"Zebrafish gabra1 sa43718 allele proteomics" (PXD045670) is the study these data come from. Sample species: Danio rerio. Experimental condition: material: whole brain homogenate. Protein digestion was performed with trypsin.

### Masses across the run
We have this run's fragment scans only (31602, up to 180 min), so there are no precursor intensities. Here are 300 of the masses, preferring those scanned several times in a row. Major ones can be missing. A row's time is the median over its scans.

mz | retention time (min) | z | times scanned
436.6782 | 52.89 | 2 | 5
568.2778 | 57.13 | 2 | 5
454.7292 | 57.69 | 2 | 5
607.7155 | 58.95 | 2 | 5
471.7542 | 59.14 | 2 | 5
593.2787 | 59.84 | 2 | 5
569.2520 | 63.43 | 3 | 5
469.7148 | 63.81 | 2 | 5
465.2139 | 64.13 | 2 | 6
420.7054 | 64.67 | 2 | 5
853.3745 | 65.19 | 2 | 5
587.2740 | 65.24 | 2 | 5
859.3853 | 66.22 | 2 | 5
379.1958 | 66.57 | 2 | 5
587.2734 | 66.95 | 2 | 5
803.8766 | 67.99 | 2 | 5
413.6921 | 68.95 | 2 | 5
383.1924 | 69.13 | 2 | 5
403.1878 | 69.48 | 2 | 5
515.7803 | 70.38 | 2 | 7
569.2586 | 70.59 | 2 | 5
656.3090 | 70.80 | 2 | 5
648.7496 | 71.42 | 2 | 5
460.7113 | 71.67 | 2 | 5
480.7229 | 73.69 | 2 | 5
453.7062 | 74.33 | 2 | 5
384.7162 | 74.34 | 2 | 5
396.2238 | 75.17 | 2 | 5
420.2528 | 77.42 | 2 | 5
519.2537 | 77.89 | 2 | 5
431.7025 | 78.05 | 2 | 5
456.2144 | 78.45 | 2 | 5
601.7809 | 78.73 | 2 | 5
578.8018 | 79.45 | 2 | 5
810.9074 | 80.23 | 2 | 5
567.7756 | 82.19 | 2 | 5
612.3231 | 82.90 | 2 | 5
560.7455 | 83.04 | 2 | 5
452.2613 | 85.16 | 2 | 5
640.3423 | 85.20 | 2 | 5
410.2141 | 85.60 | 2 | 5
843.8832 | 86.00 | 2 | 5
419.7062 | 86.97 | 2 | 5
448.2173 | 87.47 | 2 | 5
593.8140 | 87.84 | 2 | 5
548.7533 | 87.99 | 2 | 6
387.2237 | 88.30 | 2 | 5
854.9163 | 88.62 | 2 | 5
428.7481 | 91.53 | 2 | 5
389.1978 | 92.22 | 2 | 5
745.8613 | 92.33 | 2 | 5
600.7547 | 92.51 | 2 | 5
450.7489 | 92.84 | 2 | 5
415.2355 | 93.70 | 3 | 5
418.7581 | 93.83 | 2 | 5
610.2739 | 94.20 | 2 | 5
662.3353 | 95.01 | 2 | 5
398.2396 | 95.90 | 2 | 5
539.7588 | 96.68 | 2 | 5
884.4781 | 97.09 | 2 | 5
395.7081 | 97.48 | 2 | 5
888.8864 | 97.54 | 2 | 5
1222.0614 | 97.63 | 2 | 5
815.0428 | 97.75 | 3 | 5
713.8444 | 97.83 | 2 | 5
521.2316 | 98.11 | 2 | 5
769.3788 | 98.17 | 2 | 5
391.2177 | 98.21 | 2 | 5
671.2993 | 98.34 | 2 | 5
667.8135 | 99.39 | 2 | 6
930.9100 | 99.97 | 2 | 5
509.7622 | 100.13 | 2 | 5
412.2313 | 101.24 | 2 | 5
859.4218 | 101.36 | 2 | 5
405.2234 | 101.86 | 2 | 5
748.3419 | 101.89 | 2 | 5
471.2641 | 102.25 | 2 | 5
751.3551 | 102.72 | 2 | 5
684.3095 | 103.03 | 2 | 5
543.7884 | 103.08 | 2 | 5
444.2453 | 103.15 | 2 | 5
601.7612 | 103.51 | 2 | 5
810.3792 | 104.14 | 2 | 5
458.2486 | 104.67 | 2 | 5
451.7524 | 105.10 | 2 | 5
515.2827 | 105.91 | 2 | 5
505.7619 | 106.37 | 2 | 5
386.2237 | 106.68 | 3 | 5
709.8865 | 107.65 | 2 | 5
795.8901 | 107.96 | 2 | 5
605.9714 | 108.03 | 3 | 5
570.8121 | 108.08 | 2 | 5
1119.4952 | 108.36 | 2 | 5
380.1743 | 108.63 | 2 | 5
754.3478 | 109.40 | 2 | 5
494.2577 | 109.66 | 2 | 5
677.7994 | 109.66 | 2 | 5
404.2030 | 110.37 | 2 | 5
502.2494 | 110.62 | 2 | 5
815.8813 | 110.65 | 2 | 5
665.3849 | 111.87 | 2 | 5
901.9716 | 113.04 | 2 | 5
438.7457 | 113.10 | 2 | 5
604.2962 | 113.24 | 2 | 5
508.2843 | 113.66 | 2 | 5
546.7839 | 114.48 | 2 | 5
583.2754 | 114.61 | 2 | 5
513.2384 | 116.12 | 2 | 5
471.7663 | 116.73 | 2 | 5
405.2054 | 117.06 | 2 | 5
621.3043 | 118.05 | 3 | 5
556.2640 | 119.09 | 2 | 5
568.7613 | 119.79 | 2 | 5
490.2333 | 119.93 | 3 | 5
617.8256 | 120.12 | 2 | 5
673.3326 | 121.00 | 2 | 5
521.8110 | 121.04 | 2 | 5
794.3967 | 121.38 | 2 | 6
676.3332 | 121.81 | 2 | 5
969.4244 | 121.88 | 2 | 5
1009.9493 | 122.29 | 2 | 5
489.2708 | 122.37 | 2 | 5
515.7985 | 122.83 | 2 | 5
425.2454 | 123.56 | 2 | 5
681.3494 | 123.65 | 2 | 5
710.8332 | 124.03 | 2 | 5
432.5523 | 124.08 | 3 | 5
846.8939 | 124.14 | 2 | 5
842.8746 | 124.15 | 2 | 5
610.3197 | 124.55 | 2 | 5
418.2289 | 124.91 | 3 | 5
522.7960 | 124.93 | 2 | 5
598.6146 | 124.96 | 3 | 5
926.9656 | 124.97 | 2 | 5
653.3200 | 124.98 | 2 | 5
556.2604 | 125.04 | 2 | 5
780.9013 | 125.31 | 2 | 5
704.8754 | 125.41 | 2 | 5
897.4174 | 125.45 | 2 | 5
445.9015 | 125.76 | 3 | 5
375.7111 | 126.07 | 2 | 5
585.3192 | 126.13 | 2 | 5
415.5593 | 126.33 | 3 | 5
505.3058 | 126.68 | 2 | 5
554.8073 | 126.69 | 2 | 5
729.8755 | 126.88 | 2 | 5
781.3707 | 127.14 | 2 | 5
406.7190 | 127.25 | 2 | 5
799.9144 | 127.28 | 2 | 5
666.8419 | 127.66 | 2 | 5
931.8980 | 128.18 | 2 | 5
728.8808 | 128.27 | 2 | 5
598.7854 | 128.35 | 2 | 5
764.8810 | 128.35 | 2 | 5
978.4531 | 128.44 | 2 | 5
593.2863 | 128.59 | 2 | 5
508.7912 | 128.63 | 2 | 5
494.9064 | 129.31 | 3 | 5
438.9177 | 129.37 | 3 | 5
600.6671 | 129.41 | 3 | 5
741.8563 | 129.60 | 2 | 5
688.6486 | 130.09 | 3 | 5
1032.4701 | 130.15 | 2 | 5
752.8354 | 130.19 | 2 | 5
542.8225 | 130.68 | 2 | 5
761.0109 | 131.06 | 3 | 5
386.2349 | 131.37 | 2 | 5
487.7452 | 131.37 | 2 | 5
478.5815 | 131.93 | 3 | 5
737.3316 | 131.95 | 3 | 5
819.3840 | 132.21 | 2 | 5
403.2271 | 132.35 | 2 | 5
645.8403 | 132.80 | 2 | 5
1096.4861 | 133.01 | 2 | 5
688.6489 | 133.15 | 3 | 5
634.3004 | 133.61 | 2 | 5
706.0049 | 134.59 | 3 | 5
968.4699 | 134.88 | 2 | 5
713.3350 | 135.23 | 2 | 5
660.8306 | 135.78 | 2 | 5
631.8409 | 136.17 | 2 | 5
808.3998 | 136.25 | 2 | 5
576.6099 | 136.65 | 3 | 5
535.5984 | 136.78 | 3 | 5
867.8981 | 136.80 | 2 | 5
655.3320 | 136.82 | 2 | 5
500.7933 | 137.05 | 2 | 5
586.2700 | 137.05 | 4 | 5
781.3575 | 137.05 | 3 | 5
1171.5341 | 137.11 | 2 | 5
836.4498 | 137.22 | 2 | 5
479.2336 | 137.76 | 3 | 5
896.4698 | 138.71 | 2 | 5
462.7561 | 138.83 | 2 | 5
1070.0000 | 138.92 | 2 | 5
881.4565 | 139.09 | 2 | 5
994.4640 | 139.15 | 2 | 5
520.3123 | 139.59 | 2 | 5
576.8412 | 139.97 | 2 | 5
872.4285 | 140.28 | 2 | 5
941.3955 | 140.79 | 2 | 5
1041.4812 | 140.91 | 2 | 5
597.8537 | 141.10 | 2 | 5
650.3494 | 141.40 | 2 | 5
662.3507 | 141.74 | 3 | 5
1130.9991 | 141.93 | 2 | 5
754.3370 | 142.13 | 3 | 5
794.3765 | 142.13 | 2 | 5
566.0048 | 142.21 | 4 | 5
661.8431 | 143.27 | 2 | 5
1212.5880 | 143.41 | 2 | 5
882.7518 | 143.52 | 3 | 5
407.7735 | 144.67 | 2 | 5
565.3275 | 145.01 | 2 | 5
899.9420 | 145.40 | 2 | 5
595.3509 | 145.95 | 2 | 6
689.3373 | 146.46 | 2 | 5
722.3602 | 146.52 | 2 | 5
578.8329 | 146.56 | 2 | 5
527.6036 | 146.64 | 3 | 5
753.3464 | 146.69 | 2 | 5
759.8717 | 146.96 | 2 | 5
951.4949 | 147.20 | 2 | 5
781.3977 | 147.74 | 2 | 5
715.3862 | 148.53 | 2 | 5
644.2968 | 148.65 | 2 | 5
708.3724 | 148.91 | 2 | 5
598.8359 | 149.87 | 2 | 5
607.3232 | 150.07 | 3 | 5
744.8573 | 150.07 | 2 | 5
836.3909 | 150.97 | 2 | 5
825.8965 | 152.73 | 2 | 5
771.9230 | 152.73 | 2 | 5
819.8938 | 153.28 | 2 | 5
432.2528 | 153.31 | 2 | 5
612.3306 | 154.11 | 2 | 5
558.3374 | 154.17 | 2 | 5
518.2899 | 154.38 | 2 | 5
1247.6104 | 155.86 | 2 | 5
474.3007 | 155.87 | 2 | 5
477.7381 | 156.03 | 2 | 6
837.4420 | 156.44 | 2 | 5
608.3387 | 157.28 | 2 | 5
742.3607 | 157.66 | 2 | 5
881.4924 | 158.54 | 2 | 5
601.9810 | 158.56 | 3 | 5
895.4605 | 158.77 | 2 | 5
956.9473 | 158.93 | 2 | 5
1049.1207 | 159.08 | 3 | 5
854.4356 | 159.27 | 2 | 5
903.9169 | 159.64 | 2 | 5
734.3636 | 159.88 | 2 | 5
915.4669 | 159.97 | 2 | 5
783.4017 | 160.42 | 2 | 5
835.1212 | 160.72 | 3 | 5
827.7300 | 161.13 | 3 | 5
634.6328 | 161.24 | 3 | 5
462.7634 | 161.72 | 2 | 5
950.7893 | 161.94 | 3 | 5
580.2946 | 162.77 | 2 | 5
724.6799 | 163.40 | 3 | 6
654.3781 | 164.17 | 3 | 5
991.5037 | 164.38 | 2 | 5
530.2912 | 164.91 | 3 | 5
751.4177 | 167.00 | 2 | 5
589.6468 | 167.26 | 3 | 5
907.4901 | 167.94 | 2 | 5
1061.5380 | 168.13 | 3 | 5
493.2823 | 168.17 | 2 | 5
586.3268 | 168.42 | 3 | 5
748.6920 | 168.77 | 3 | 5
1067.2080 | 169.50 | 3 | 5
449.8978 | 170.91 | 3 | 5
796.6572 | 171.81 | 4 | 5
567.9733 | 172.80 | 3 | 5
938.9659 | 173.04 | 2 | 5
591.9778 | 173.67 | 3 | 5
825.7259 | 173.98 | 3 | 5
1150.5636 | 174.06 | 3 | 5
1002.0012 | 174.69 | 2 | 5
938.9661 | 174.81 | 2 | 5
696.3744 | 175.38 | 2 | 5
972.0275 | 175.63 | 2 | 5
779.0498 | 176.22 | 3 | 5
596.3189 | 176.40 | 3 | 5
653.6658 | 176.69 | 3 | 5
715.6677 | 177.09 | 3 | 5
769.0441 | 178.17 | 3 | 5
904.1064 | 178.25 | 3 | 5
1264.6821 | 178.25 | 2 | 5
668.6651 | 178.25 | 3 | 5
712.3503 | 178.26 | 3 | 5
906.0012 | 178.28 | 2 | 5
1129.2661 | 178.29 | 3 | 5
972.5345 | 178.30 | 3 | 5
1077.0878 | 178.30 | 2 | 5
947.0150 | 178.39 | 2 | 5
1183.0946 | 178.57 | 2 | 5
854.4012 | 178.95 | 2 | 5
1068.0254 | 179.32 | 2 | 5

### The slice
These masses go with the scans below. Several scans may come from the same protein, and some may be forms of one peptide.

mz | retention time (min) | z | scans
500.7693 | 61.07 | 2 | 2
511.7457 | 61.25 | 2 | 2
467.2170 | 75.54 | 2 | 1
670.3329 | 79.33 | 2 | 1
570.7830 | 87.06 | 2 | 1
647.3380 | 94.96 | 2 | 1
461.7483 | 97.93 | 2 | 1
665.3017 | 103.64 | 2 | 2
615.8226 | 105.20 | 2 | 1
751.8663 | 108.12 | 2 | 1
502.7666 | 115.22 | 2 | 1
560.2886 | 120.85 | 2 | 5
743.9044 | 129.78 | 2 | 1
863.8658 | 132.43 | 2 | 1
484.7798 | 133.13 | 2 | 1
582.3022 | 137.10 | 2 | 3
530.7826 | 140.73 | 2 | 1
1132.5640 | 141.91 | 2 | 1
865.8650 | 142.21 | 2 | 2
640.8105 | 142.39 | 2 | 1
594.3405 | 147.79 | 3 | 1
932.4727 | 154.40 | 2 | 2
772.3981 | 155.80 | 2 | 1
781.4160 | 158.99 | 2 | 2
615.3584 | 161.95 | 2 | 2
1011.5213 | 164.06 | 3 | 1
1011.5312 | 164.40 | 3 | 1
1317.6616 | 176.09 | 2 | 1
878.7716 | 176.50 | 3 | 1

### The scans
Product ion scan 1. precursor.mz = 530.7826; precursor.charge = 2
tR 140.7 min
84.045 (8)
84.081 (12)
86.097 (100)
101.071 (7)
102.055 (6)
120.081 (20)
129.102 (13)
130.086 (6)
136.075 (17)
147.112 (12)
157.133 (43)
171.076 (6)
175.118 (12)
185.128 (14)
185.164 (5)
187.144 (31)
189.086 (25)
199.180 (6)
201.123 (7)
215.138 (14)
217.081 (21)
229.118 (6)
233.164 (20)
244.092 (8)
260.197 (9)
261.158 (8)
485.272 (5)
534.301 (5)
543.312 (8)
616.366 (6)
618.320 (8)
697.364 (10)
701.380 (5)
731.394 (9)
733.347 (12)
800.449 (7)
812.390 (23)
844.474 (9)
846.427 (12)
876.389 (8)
Leading candidate: SELDLQDIK [99%]
Peak labels:
84.045 → E-H2O immonium
84.081 → K-NH3 immonium
86.097 → L/I immonium
101.071 → Q immonium
102.055 → E immonium
129.102 → y1-H2O
130.086 → y1-NH3
147.112 → y1
189.086 → a2
217.081 → b2
260.197 → y2
485.272 → y4-H2O
616.366 → y5
731.394 → y6
844.474 → y7

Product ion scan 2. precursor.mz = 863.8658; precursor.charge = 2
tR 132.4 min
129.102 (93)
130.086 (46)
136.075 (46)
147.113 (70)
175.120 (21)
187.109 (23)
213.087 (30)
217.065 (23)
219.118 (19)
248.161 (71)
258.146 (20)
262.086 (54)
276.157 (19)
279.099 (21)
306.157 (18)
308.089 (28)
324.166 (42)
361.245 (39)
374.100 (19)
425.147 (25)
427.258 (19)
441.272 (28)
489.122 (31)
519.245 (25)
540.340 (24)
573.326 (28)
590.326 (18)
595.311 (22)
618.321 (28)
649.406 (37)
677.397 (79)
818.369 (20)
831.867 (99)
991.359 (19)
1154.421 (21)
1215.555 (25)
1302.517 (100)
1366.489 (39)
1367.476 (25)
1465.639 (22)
Leading candidate: KEEEVEEM(ox)GMNEEK [50%]; or KEEEVEEMGM(ox)NEEK [20%]
Too few site-determining ions to place the modification firmly.
Peak labels (best match):
129.102 → y1-H2O
130.086 → y1-NH3
147.113 → y1
258.146 → b2
276.157 → y2
519.245 → y4
831.867 → parent-CH4SO²⁺

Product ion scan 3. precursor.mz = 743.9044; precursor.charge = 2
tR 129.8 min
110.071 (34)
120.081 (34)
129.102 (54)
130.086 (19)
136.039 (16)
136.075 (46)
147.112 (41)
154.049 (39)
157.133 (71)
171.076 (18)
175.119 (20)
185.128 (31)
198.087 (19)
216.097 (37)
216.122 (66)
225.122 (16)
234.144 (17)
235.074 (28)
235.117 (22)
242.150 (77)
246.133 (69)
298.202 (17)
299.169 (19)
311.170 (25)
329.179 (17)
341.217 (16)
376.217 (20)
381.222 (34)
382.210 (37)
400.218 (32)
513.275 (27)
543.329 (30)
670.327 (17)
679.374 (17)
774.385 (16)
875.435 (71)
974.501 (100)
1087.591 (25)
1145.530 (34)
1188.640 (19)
Leading candidate: AINTLVTNFHAASK [99%]
Peak labels:
110.071 → H immonium
120.081 → F immonium
129.102 → y1-H2O
130.086 → y1-NH3
147.112 → y1
157.133 → a2
185.128 → b2
198.087 → int NT-H2O
216.097 → int NT
234.144 → y2
299.169 → b3
311.170 → int INT-H2O
329.179 → int INT
376.217 → y4
382.210 → b4-H2O
400.218 → b4
513.275 → y5
774.385 → y7
875.435 → y8
974.501 → y9
1087.591 → y10
1188.640 → y11

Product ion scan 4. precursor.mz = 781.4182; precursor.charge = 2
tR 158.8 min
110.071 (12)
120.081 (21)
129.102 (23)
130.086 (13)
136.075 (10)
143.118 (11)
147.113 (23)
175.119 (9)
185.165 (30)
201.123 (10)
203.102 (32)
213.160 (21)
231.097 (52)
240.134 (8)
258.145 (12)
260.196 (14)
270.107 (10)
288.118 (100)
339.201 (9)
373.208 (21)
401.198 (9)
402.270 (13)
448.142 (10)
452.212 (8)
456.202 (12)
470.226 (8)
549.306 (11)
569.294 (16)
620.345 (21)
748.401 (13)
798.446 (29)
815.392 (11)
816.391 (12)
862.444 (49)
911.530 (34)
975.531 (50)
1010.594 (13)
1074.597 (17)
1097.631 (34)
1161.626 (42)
Leading candidate: TEGLSVLNQAM(ox)AAIK [99%]
Peak labels:
129.102 → y1-H2O
130.086 → y1-NH3
147.113 → y1
185.165 → int VL-CO
201.123 → int LS
203.102 → a2
213.160 → int VL
231.097 → b2
240.134 → int GLS-H2O
258.145 → int GLS
260.196 → y2
270.107 → b3-H2O
288.118 → b3
373.208 → a4
401.198 → b4
402.270 → y4
470.226 → b5-H2O
549.306 → y5
569.294 → b6-H2O
620.345 → y6
748.401 → y7
798.446 → y8-CH4SO
862.444 → y8
911.530 → y9-CH4SO
975.531 → y9
1010.594 → y10-CH4SO
1074.597 → y10
1097.631 → y11-CH4SO
1161.626 → y11

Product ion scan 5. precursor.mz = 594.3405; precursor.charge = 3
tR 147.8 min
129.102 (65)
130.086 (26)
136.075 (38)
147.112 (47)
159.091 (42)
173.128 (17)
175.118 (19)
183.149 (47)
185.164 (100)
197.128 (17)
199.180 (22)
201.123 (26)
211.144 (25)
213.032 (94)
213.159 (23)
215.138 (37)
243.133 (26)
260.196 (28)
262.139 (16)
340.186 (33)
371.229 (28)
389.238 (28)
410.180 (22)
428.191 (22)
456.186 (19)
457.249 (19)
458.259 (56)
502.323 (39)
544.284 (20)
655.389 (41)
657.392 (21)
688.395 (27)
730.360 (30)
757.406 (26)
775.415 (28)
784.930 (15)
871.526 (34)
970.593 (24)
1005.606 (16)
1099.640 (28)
Leading candidate: VIDGSPIEVTLAKPVDK [99%]
Peak labels:
129.102 → y1-H2O
130.086 → y1-NH3
147.112 → y1
185.164 → a2
213.159 → b2
262.139 → y2
340.186 → int PIE
458.259 → y4
655.389 → y12²⁺
657.392 → y6
784.930 → y15²⁺
871.526 → y8
970.593 → y9
1099.640 → y10

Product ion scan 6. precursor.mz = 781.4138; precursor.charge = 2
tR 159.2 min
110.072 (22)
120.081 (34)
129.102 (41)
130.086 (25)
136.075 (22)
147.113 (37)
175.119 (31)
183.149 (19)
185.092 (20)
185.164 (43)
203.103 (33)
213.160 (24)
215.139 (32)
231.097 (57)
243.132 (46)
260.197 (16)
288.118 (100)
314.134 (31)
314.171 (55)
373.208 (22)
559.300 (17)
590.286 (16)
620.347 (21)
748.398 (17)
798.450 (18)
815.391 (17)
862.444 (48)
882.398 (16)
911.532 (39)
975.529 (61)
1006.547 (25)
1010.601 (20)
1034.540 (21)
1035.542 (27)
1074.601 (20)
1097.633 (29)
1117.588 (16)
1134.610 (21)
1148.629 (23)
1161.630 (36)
Same precursor as scan 4 and at about the same time. Recurring here: that scan's y1, y2, y6, y7, y8, y9, y10 and y11.
Leading candidate: TEGLSVLNQAM(ox)AAIK [99%]
Peak labels:
129.102 → y1-H2O
130.086 → y1-NH3
147.113 → y1
203.103 → a2
231.097 → b2
260.197 → y2
288.118 → b3
620.347 → y6
748.398 → y7
798.450 → y8-CH4SO
862.444 → y8
911.532 → y9-CH4SO
975.529 → y9
1010.601 → y10-CH4SO
1074.601 → y10
1097.633 → y11-CH4SO
1161.630 → y11

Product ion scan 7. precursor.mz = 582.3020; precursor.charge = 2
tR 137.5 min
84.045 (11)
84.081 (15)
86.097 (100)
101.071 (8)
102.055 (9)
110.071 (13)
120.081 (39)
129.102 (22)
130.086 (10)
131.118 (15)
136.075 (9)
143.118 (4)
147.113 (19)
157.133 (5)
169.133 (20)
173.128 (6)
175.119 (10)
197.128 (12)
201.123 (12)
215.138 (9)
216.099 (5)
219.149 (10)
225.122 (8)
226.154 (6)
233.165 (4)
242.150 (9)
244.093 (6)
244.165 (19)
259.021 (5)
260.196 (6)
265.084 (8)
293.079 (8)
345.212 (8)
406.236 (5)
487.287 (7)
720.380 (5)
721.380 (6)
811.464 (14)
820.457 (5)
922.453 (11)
Leading candidate: LQDDSFLTPK [90%]
Peak labels:
84.045 → Q-NH3 immonium
84.081 → K-NH3 immonium
86.097 → L/I immonium
101.071 → Q immonium
120.081 → F immonium
129.102 → y1-H2O
130.086 → y1-NH3
147.113 → y1
197.128 → int LT-H2O
215.138 → int LT
216.099 → int QD-CO
225.122 → b2-NH3
226.154 → y2-H2O
242.150 → b2
244.093 → int QD
244.165 → y2
345.212 → y3
922.453 → y8

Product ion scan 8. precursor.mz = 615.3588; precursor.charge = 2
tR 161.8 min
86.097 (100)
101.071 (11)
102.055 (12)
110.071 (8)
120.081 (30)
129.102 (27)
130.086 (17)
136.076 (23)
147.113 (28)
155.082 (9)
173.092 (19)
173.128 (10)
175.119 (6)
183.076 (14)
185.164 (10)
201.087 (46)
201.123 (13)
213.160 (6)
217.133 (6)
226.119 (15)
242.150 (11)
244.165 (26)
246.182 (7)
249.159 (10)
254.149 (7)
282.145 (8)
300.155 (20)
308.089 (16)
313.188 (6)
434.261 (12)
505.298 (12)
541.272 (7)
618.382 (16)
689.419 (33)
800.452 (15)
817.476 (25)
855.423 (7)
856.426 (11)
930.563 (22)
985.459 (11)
Leading candidate: EAVLQALASTVK [99%]
Peak labels:
86.097 → L/I immonium
101.071 → Q immonium
102.055 → a1
129.102 → y1-H2O
130.086 → y1-NH3
147.113 → y1
173.092 → a2
173.128 → int TV-CO
183.076 → b2-H2O
185.164 → int VL-CO
201.087 → b2
201.123 → int TV
213.160 → int VL
242.150 → int LQ
246.182 → y2
282.145 → b3-H2O
300.155 → b3
313.188 → int LQA
434.261 → y4
505.298 → y5
618.382 → y6
689.419 → y7
800.452 → y8-NH3
817.476 → y8
930.563 → y9

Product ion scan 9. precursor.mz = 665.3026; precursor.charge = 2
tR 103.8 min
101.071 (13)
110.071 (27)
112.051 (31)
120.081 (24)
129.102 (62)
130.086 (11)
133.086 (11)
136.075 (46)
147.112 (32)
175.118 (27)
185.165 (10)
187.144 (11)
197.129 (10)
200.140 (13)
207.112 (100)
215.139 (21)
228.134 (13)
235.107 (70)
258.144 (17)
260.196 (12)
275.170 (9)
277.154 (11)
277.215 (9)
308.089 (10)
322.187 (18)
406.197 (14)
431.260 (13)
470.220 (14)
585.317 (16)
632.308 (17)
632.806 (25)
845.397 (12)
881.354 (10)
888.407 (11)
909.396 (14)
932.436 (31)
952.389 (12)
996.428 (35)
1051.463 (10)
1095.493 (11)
Leading candidate: SFVSSM(ox)DEGVQK [99%]
Peak labels:
101.071 → Q immonium
120.081 → F immonium
129.102 → y1-H2O
130.086 → y1-NH3
147.112 → y1
207.112 → a2
235.107 → b2
258.144 → y2-NH3
275.170 → y2
431.260 → y4
845.397 → y8-CH4SO
909.396 → y8
996.428 → y9
1095.493 → y10

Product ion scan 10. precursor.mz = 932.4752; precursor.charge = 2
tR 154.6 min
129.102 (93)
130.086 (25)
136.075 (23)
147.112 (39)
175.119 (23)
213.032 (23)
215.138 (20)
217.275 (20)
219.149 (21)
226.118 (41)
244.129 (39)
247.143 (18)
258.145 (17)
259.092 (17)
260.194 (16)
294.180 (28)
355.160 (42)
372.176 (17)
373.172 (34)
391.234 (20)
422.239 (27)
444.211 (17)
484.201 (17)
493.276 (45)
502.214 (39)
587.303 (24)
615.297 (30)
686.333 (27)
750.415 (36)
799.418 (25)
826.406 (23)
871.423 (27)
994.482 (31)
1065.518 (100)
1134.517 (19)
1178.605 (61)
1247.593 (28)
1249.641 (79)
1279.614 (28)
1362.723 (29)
Leading candidate: DKEEIAIAEDASVAQFK [99%]
Peak labels:
129.102 → y1-H2O
130.086 → y1-NH3
147.112 → y1
226.118 → b2-H2O
244.129 → b2
258.145 → int KE
259.092 → int EE
294.180 → y2
355.160 → b3-H2O
372.176 → int EEI
373.172 → b3
422.239 → y3
484.201 → b4-H2O
493.276 → y4
502.214 → b4
587.303 → a5
615.297 → b5
686.333 → b6
750.415 → y7
799.418 → b7
994.482 → y9
1065.518 → y10
1178.605 → y11
1249.641 → y12
1362.723 → y13

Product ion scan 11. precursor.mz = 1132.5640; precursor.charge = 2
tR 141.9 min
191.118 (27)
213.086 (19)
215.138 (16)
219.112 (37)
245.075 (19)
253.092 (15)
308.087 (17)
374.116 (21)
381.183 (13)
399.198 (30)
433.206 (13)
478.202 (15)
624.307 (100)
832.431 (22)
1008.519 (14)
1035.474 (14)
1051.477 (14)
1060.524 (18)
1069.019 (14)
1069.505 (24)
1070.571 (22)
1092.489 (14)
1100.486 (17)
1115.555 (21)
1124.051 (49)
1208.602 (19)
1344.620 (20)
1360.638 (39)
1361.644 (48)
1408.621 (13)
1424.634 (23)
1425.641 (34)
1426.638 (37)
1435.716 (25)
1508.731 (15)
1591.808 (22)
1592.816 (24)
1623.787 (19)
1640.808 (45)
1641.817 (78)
Leading candidate: EIETEAGVNLAELRDPQHDK [90%]
Peak labels:
215.138 → a2
381.183 → y3-H2O
399.198 → y3
478.202 → int DPQH
624.307 → y5
1008.519 → y8
1124.051 → parent-NH3²⁺
1208.602 → y10
1435.716 → y12
1591.808 → y14
1592.816 → y14 M+1
1623.787 → b15-NH3
1640.808 → b15
1641.817 → b15 M+1

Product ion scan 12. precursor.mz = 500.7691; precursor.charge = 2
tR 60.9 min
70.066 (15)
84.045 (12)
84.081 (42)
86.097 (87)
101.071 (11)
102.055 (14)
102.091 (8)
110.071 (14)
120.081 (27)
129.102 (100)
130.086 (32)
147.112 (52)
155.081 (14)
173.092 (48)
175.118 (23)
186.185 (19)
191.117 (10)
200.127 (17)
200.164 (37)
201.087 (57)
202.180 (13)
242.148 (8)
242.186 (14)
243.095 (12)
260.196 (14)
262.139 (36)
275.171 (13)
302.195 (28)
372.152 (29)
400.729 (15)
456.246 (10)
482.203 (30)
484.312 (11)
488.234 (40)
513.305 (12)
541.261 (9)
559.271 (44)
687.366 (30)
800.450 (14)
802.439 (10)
Leading candidate: AEIKAPEDK [99%]
Peak labels:
70.066 → P immonium
84.045 → E-H2O immonium
84.081 → K-NH3 immonium
86.097 → L/I immonium
102.055 → E immonium
129.102 → y1-H2O
130.086 → y1-NH3
147.112 → y1
173.092 → a2
201.087 → b2
242.186 → int IK
262.139 → y2
400.729 → y7²⁺
456.246 → y8-H2O²⁺
488.234 → y4
513.305 → b5
541.261 → y5-H2O
559.271 → y5
687.366 → y6
800.450 → y7

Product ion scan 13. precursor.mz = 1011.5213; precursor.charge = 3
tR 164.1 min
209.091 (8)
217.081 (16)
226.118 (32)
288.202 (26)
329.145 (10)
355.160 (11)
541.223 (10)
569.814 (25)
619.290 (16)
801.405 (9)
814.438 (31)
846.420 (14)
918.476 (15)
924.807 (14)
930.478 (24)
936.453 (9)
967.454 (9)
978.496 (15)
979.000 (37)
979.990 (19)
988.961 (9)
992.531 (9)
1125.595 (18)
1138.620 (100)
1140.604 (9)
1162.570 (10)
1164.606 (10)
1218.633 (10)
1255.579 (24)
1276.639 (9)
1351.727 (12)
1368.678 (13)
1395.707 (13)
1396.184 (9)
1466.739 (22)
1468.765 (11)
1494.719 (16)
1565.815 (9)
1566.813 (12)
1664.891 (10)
Leading candidate: DKPQEADGIDSVIVVDNVPQVGPDRLEK [90%]
Peak labels:
226.118 → b2-H2O
329.145 → int QEA
355.160 → int PQE
541.223 → int PQEAD
569.814 → y10²⁺
619.290 → b12-H2O²⁺
814.438 → y7
930.478 → y26³⁺
1138.620 → y10
1255.579 → b12
1351.727 → y12
1368.678 → b13
1466.739 → y13
1565.815 → y14
1566.813 → b15
1664.891 → y15

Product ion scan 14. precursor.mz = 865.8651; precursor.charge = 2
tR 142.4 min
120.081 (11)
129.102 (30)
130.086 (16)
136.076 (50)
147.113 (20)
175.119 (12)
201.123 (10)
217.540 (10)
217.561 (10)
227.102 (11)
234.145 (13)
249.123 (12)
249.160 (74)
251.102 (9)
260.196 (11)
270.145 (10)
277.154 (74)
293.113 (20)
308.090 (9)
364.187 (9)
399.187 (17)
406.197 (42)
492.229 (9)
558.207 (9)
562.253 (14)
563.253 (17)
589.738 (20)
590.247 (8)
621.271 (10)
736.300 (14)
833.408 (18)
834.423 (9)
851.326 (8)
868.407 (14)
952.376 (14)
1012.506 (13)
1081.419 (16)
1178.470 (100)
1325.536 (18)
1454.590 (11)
Leading candidate: IYEFPETDDEEESK [99%]
Peak labels:
120.081 → F immonium
129.102 → y1-H2O
130.086 → y1-NH3
136.076 → Y immonium
147.113 → y1
227.102 → int PE
234.145 → y2
249.160 → a2
277.154 → b2
293.113 → int YE
406.197 → b3
492.229 → y4
558.207 → int PETDD
589.738 → y10²⁺
621.271 → y5
736.300 → y6
851.326 → y7
952.376 → y8
1081.419 → y9
1178.470 → y10
1325.536 → y11
1454.590 → y12

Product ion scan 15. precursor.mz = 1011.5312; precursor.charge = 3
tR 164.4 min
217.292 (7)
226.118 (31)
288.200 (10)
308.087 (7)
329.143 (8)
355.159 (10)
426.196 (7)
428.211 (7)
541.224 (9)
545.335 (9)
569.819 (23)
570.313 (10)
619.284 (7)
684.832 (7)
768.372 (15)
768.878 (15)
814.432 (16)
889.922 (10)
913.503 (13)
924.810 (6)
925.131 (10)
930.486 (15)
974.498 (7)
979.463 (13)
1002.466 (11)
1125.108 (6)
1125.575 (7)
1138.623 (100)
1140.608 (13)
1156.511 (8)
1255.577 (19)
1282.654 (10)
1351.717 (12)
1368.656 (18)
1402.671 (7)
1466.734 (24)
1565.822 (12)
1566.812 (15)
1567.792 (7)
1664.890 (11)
The same precursor as scan 13 and at about the same time. The peaks in common include that scan's b15, y7, y10, y10²⁺, y12, y13, y14 and y15.
Leading candidate: DKPQEADGIDSVIVVDNVPQVGPDRLEK [90%]
Peak labels:
226.118 → b2-H2O
329.143 → int QEA
355.159 → int PQE
426.196 → int PQEA
428.211 → int VVDN
541.224 → int PQEAD
545.335 → y4
569.819 → y10²⁺
619.284 → b12-H2O²⁺
684.832 → b13²⁺
814.432 → y7
889.922 → b17-NH3²⁺
913.503 → y8
1125.108 → y21²⁺
1138.623 → y10
1156.511 → b11
1255.577 → b12
1282.654 → y24²⁺
1351.717 → y12
1368.656 → b13
1466.734 → y13
1565.822 → y14
1566.812 → b15
1664.890 → y15

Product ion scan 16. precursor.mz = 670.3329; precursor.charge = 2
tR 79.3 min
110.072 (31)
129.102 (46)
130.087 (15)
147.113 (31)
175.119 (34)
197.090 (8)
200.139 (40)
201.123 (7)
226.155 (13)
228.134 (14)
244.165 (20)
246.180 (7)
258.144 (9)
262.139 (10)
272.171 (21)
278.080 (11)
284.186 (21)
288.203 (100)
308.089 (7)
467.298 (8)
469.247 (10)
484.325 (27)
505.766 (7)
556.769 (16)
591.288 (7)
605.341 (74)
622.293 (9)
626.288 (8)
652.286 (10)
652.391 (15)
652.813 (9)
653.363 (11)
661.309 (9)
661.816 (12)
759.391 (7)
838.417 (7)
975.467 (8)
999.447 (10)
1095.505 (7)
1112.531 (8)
Leading candidate: LNHQEVVEEDK [90%]
Peak labels:
110.072 → H immonium
129.102 → y1-H2O
130.087 → y1-NH3
147.113 → y1
200.139 → a2
228.134 → b2
262.139 → y2
556.769 → y9²⁺
622.293 → b5
661.816 → parent-NH3²⁺
975.467 → y8
1095.505 → y9-NH3
1112.531 → y9

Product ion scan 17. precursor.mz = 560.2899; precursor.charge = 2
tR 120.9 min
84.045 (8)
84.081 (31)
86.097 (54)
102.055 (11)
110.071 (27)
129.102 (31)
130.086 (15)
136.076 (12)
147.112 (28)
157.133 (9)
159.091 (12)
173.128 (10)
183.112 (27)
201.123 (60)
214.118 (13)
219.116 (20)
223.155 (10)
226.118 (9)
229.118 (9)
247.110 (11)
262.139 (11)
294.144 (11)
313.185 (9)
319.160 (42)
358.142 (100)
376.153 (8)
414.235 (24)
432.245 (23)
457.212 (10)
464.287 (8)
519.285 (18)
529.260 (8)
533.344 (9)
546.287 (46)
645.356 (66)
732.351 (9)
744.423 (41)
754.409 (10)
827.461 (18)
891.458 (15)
Leading candidate: EVM(ox)VVNIGDK [99%]
Peak labels:
84.045 → E-H2O immonium
84.081 → K-NH3 immonium
86.097 → L/I immonium
102.055 → a1
129.102 → y1-H2O
130.086 → y1-NH3
147.112 → y1
201.123 → a2
214.118 → int VN
219.116 → int VM(ox)-CO
229.118 → b2
247.110 → int VM(ox)
262.139 → y2
313.185 → int VVN
319.160 → y3
358.142 → b3-H2O
376.153 → b3
414.235 → y4-H2O
432.245 → y4
457.212 → b4-H2O
529.260 → y5-NH3
546.287 → y5
645.356 → y6
744.423 → y7
827.461 → y8-CH4SO
891.458 → y8

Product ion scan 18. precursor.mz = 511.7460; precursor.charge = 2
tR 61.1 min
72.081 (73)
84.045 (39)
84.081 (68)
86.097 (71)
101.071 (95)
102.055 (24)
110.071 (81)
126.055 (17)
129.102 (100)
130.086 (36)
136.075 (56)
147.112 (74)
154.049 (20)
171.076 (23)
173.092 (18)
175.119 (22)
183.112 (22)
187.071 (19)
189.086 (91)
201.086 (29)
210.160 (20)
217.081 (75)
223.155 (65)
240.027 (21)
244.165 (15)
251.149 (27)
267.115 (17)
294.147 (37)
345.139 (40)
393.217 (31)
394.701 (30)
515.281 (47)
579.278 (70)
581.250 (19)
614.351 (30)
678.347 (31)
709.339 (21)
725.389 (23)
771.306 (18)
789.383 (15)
Leading candidate: SEQVGEVM(ox)K [99%]
Peak labels:
72.081 → V immonium
84.045 → E-H2O immonium
84.081 → K-NH3 immonium
101.071 → Q immonium
102.055 → E immonium
129.102 → y1-H2O
130.086 → y1-NH3
147.112 → y1
189.086 → a2
217.081 → b2
294.147 → y2
345.139 → b3
393.217 → y3
394.701 → y7-H2O²⁺
515.281 → y5-CH4SO
579.278 → y5
614.351 → y6-CH4SO
678.347 → y6
789.383 → y7-NH3

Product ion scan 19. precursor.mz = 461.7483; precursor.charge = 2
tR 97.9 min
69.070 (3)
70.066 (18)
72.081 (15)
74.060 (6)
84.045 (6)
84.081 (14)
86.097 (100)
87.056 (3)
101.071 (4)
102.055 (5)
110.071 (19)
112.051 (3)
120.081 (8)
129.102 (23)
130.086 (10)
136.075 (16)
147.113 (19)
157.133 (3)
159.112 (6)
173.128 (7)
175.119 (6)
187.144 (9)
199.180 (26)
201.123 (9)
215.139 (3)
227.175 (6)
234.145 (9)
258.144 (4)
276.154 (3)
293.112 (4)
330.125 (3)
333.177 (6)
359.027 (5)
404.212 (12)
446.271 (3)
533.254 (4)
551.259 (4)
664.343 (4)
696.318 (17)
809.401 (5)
Leading candidate: ILYEAGEK [99%]
Peak labels:
84.045 → E-H2O immonium
84.081 → K-NH3 immonium
86.097 → L/I immonium
102.055 → E immonium
129.102 → y1-H2O
130.086 → y1-NH3
136.075 → Y immonium
147.113 → y1
199.180 → a2
227.175 → b2
258.144 → y2-H2O
276.154 → y2
293.112 → int YE
333.177 → y3
404.212 → y4
533.254 → y5
696.318 → y6
809.401 → y7

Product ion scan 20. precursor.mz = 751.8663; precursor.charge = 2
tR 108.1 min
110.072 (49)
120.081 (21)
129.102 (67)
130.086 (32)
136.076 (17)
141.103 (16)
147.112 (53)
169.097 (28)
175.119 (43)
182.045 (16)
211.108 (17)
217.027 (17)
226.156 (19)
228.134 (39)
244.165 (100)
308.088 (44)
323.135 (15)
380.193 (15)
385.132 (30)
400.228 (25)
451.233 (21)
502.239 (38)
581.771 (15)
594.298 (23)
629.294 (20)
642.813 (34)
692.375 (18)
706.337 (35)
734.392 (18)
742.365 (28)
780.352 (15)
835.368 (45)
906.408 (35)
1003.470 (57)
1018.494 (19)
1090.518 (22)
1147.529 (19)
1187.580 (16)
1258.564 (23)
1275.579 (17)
Leading candidate: VQQEFELSEEHK [90%]
Peak labels:
110.072 → H immonium
120.081 → F immonium
129.102 → y1-H2O
130.086 → y1-NH3
147.112 → y1
211.108 → b2-NH3
228.134 → b2
629.294 → y5
742.365 → y6
1018.494 → y8
1090.518 → b9
1147.529 → y9
1258.564 → y10-NH3
1275.579 → y10

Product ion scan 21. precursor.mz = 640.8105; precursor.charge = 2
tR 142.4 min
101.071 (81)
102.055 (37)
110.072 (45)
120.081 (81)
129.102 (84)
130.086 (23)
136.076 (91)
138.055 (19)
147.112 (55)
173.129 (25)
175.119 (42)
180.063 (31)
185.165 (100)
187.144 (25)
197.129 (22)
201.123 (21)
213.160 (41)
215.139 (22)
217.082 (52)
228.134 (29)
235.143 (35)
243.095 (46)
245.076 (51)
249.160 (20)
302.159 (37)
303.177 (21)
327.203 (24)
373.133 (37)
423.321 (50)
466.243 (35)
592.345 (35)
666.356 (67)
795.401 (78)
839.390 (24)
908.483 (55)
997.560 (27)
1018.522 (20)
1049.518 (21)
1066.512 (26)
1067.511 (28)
Leading candidate: DEQLESLYQR [99%]
Peak labels:
101.071 → Q immonium
102.055 → E immonium
136.076 → Y immonium
175.119 → y1
217.082 → a2
245.076 → b2
303.177 → y2
373.133 → b3
466.243 → y3
666.356 → y5
795.401 → y6
908.483 → y7
1018.522 → y8-H2O

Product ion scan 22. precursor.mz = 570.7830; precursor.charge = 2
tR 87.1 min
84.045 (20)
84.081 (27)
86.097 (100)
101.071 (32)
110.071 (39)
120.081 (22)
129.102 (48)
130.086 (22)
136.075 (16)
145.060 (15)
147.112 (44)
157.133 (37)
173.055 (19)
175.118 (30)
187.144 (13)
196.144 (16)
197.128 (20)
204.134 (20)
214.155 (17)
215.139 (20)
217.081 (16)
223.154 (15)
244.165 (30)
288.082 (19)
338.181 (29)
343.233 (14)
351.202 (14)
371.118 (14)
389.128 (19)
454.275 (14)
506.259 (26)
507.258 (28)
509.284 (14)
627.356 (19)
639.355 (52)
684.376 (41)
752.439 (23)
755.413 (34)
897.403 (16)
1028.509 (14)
Leading candidate: DGDTLGQHGIK [90%]
Peak labels:
84.045 → Q-NH3 immonium
84.081 → K-NH3 immonium
86.097 → L/I immonium
101.071 → Q immonium
110.071 → H immonium
129.102 → y1-H2O
130.086 → y1-NH3
145.060 → a2
147.112 → y1
173.055 → b2
288.082 → b3
371.118 → b4-H2O
389.128 → b4
454.275 → y4
639.355 → y6
752.439 → y7

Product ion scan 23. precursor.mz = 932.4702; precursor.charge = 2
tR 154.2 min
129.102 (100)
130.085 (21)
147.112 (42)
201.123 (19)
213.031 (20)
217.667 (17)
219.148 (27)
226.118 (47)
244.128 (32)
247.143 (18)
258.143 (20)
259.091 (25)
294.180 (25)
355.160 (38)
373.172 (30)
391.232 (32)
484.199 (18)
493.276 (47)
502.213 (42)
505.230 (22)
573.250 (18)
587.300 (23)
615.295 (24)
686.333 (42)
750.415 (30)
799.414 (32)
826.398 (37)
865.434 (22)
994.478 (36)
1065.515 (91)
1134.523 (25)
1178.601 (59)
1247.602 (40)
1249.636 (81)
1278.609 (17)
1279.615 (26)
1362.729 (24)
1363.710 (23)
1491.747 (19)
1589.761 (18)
The same precursor as scan 10 and at about the same time. Shared peaks include that scan's y2, y4, y7, y9, y10, y11, y12 and y13.
Leading candidate: DKEEIAIAEDASVAQFK [99%]
Peak labels:
129.102 → y1-H2O
130.085 → y1-NH3
147.112 → y1
226.118 → b2-H2O
244.128 → b2
258.143 → int KE
259.091 → int EE
294.180 → y2
355.160 → b3-H2O
373.172 → b3
484.199 → b4-H2O
493.276 → y4
502.213 → b4
587.300 → a5
615.295 → b5
686.333 → b6
750.415 → y7
799.414 → b7
865.434 → y8
994.478 → y9
1065.515 → y10
1178.601 → y11
1249.636 → y12
1362.729 → y13
1491.747 → y14

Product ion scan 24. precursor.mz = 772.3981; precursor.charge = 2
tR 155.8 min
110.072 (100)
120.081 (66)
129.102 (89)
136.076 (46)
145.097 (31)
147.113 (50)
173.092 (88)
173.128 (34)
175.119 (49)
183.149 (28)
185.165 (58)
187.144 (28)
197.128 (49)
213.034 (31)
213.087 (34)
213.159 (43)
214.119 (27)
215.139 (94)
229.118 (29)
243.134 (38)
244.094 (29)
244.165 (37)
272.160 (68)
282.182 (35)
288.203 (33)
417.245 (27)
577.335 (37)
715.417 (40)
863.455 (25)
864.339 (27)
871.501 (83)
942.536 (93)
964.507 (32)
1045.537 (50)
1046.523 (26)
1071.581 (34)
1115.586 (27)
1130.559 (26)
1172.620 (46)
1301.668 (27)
Leading candidate: EIETEAGVNLAELR [90%]
Peak labels:
175.119 → y1
215.139 → a2
243.134 → b2
288.203 → y2
417.245 → y3
715.417 → y6
871.501 → y8
942.536 → y9
1071.581 → y10
1172.620 → y11
1301.668 → y12

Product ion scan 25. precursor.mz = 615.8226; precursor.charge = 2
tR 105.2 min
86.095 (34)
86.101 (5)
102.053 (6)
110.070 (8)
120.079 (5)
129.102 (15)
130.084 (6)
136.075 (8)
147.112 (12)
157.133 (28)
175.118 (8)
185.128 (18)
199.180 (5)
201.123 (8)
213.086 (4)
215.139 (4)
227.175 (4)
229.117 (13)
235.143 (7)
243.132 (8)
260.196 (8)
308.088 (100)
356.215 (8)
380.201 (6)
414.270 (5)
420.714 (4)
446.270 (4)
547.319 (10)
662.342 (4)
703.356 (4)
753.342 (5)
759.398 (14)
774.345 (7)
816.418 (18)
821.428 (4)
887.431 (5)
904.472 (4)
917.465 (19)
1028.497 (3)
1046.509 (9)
Leading candidate: ALETGPDTTVAR [99%]
Peak labels:
86.095 → L/I immonium
102.053 → E immonium
157.133 → a2
175.118 → y1
185.128 → b2
380.201 → y7²⁺
446.270 → y4
547.319 → y5
662.342 → y6
759.398 → y7
816.418 → y8
917.465 → y9
1028.497 → y10-H2O
1046.509 → y10

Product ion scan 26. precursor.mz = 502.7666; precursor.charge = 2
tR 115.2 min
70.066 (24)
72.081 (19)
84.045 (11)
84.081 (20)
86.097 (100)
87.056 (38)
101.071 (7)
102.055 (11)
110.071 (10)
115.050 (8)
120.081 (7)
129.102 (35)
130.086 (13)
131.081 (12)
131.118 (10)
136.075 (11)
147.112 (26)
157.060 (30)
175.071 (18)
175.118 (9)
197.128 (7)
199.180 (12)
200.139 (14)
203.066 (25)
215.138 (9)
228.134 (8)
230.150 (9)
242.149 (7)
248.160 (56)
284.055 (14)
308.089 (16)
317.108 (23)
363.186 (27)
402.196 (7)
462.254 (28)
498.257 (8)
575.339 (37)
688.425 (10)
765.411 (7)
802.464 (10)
Leading candidate: SDNLLVDTK [99%]
Peak labels:
72.081 → V immonium
84.081 → K-NH3 immonium
86.097 → L/I immonium
87.056 → N immonium
129.102 → y1-H2O
130.086 → y1-NH3
147.112 → y1
175.071 → a2
200.139 → int NL-CO
203.066 → b2
228.134 → int NL
230.150 → y2-H2O
248.160 → y2
317.108 → b3
363.186 → y3
462.254 → y4
575.339 → y5
688.425 → y6
802.464 → y7

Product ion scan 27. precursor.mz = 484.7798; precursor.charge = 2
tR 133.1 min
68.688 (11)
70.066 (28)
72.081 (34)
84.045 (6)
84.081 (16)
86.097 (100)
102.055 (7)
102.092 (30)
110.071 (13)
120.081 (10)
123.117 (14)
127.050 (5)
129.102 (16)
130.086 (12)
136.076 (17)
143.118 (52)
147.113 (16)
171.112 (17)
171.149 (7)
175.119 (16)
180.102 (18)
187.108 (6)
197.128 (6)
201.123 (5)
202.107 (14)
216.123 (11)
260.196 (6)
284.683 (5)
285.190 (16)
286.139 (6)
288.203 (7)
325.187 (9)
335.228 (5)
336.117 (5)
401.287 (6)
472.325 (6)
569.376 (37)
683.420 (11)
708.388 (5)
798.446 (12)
Leading candidate: AVDPGAAVLR [90%]
Peak labels:
70.066 → P immonium
72.081 → V immonium
86.097 → L/I immonium
143.118 → a2
171.112 → b2
175.119 → y1
286.139 → b3
288.203 → y2
683.420 → y7
798.446 → y8

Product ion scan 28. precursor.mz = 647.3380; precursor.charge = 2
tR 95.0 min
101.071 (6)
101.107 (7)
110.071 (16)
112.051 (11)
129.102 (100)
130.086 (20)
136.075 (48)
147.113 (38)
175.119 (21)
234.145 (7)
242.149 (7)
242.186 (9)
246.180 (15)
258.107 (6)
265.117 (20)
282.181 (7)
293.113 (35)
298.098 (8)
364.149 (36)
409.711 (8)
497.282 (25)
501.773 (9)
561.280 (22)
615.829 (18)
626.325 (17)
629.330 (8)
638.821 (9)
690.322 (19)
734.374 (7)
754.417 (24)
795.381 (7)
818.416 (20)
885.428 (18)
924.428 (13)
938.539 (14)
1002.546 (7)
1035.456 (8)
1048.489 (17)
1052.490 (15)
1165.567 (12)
Leading candidate: KLQEEGEAYVK [99%]
Peak labels:
101.071 → Q immonium
101.107 → a1
129.102 → y1-H2O
130.086 → y1-NH3
136.075 → Y immonium
147.113 → y1
242.186 → b2
246.180 → y2
258.107 → int GEA
638.821 → parent-NH3²⁺
795.381 → y7
885.428 → b8
924.428 → y8
1035.456 → y9-NH3
1048.489 → b9
1052.490 → y9
1165.567 → y10
Likely interfering peptide: YEALKEPM(ox)AAR [z=2] - y1 175.119, b2 293.113, b3 364.149, y5 561.280, y6 690.322, b6 734.374, y7 818.416

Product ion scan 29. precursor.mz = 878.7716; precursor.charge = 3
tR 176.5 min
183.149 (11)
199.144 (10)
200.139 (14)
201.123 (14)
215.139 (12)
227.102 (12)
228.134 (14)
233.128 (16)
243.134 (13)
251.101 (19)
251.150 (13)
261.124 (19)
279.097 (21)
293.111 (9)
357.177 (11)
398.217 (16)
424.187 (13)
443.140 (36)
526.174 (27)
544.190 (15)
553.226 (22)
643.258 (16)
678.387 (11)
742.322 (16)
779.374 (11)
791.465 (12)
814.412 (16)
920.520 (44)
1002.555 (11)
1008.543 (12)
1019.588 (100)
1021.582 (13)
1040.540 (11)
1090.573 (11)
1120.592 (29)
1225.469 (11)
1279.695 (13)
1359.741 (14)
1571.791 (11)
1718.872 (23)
Leading candidate: KGPAPLNLEVPYYEFPDDDTVVVG [90%]
Peak labels:
357.177 → int NLE
443.140 → int PDDD
553.226 → int PYYE
678.387 → b7
791.465 → b8
920.520 → b9
1002.555 → b10-NH3
1019.588 → b10
1279.695 → b12
1571.791 → b14
1718.872 → b15

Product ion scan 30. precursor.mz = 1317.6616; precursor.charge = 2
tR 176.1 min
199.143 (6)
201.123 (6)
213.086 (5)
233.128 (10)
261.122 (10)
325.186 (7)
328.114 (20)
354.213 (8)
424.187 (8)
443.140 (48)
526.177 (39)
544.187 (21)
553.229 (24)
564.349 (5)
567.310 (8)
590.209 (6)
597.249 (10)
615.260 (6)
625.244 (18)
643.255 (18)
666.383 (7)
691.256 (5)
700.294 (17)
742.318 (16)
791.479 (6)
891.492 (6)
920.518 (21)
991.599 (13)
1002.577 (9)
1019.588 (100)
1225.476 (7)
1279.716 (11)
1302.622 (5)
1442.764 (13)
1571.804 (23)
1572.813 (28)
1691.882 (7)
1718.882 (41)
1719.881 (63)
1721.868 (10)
The same neutral mass as scan 29, at another charge and at about the same time. The peaks in common include that scan's b8, b9, b10, b14 and b15.
Leading candidate: KGPAPLNLEVPYYEFPDDDTVVVG [90%]
Peak labels:
325.186 → int PLN
328.114 → int PDD
354.213 → b4
424.187 → int PYY
443.140 → int PDDD
544.187 → int PDDDT
553.229 → int PYYE
564.349 → b6
567.310 → int PLNLE
643.255 → int PDDDTV
666.383 → int PLNLEV
700.294 → int PYYEF
791.479 → b8
920.518 → b9
1019.588 → b10
1442.764 → b13
1571.804 → b14
1572.813 → b14 M+1
1718.882 → b15
1719.881 → b15 M+1

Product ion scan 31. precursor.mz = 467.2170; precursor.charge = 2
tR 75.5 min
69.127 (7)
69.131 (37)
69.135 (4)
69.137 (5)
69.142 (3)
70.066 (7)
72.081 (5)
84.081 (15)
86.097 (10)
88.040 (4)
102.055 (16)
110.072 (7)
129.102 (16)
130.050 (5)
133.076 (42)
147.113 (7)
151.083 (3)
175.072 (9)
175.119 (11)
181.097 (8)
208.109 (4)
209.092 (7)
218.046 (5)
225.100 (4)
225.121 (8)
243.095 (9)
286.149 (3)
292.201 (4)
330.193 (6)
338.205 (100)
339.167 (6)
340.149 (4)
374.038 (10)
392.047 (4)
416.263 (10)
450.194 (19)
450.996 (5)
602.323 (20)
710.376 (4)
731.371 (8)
Leading candidate: DSEGELQR [98%]
Peak labels:
86.097 → L/I immonium
88.040 → a1
102.055 → E immonium
175.072 → a2
175.119 → y1
286.149 → y2-NH3
416.263 → y3
602.323 → y5
731.371 → y6

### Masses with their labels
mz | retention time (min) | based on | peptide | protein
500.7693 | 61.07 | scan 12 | AEIKAPEDK | atp5f1c
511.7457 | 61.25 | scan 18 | SEQVGEVM(ox)K | s100v2
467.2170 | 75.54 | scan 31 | DSEGELQR | septin7a
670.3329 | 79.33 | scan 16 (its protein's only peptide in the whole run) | LNHQEVVEEDK | syf2 (rests on one peptide)
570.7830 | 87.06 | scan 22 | DGDTLGQHGIK | ubqln4
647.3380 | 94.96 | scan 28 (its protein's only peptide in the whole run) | KLQEEGEAYVK | scp2a (rests on one peptide)
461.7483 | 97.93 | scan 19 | ILYEAGEK | anxa3b
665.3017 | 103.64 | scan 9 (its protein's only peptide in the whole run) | SFVSSM(ox)DEGVQK | grik6 (rests on one peptide)
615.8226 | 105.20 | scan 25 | ALETGPDTTVAR | coa7
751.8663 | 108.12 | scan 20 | VQQEFELSEEHK | ptcd3
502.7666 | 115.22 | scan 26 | SDNLLVDTK | uqcrfs1
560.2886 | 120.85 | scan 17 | EVM(ox)VVNIGDK | atp5f1c
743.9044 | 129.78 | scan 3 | AINTLVTNFHAASK | s100v2
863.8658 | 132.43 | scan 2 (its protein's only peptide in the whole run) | KEEEVEEM(ox)GMNEEK (only a guess) | Uncharacterized protein (A0AB32T3M5), if the peptide is right (rests on one peptide)
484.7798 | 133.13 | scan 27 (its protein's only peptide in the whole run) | AVDPGAAVLR | atp8a2 (rests on one peptide)
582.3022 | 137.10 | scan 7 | LQDDSFLTPK | ptcd3
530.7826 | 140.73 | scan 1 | SELDLQDIK | anxa3b
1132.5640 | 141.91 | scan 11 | EIETEAGVNLAELRDPQHDK | uqcrfs1
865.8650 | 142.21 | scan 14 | IYEFPETDDEEESK | septin7a
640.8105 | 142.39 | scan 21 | DEQLESLYQR | a variant or close relative of eif2s1b
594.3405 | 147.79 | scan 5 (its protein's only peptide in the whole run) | VIDGSPIEVTLAKPVDK | a1cf (rests on one peptide)
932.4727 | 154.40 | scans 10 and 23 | DKEEIAIAEDASVAQFK | ubqln4
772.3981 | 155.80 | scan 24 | EIETEAGVNLAELR | uqcrfs1
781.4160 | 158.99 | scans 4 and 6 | TEGLSVLNQAM(ox)AAIK | eif2s1b
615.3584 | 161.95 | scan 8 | EAVLQALASTVK | ptcd3
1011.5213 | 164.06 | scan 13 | DKPQEADGIDSVIVVDNVPQVGPDRLEK | eif3ba
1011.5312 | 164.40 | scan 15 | DKPQEADGIDSVIVVDNVPQVGPDRLEK | eif3ba
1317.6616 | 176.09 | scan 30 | KGPAPLNLEVPYYEFPDDDTVVVG | uqcrfs1
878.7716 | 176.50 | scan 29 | KGPAPLNLEVPYYEFPDDDTVVVG | uqcrfs1

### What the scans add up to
- Scans 1 and 19: 2 peptides of Annexin (anxa3b, A8E5E5). These scans cover residues 197-204 and 296-304 of its 340 residues.
- Scans 3 and 18: 2 peptides of S100 calcium binding protein V2 (s100v2, A3KNW4). These scans cover residues 11-24 and 49-57 of its 100 residues.
- Scans 4, 6 and 21: 2 peptides of Eukaryotic translation initiation factor 2 subunit 1 (eif2s1b, Q9I9E9) or of its close relatives.
- Scans 7, 8 and 20: 3 peptides of Small ribosomal subunit protein mS39 (ptcd3, Q32LU7). These scans cover residues 58-69, 79-88 and 642-653 of its 667 residues.
- Scans 10, 22 and 23: 2 peptides of Ubiquilin-4 (ubqln4, Q4G000). These scans cover residues 35-51 and 76-86 of its 599 residues.
- Scans 11, 24, 26, 29 and 30: 4 peptides of Cytochrome b-c1 complex subunit Rieske, mitochondrial (uqcrfs1, A7MCR1). These scans cover residues 37-45, 182-201 and 250-273 of its 273 residues.
- Scans 12 and 17: 2 peptides of ATP synthase subunit gamma (atp5f1c, A0A8M1P526). These scans cover residues 75-83 and 122-131 of its 293 residues.
- Scans 14 and 31: 2 peptides of Septin (septin7a, Q4V966). These scans cover residues 220-233 and 379-386 of its 443 residues.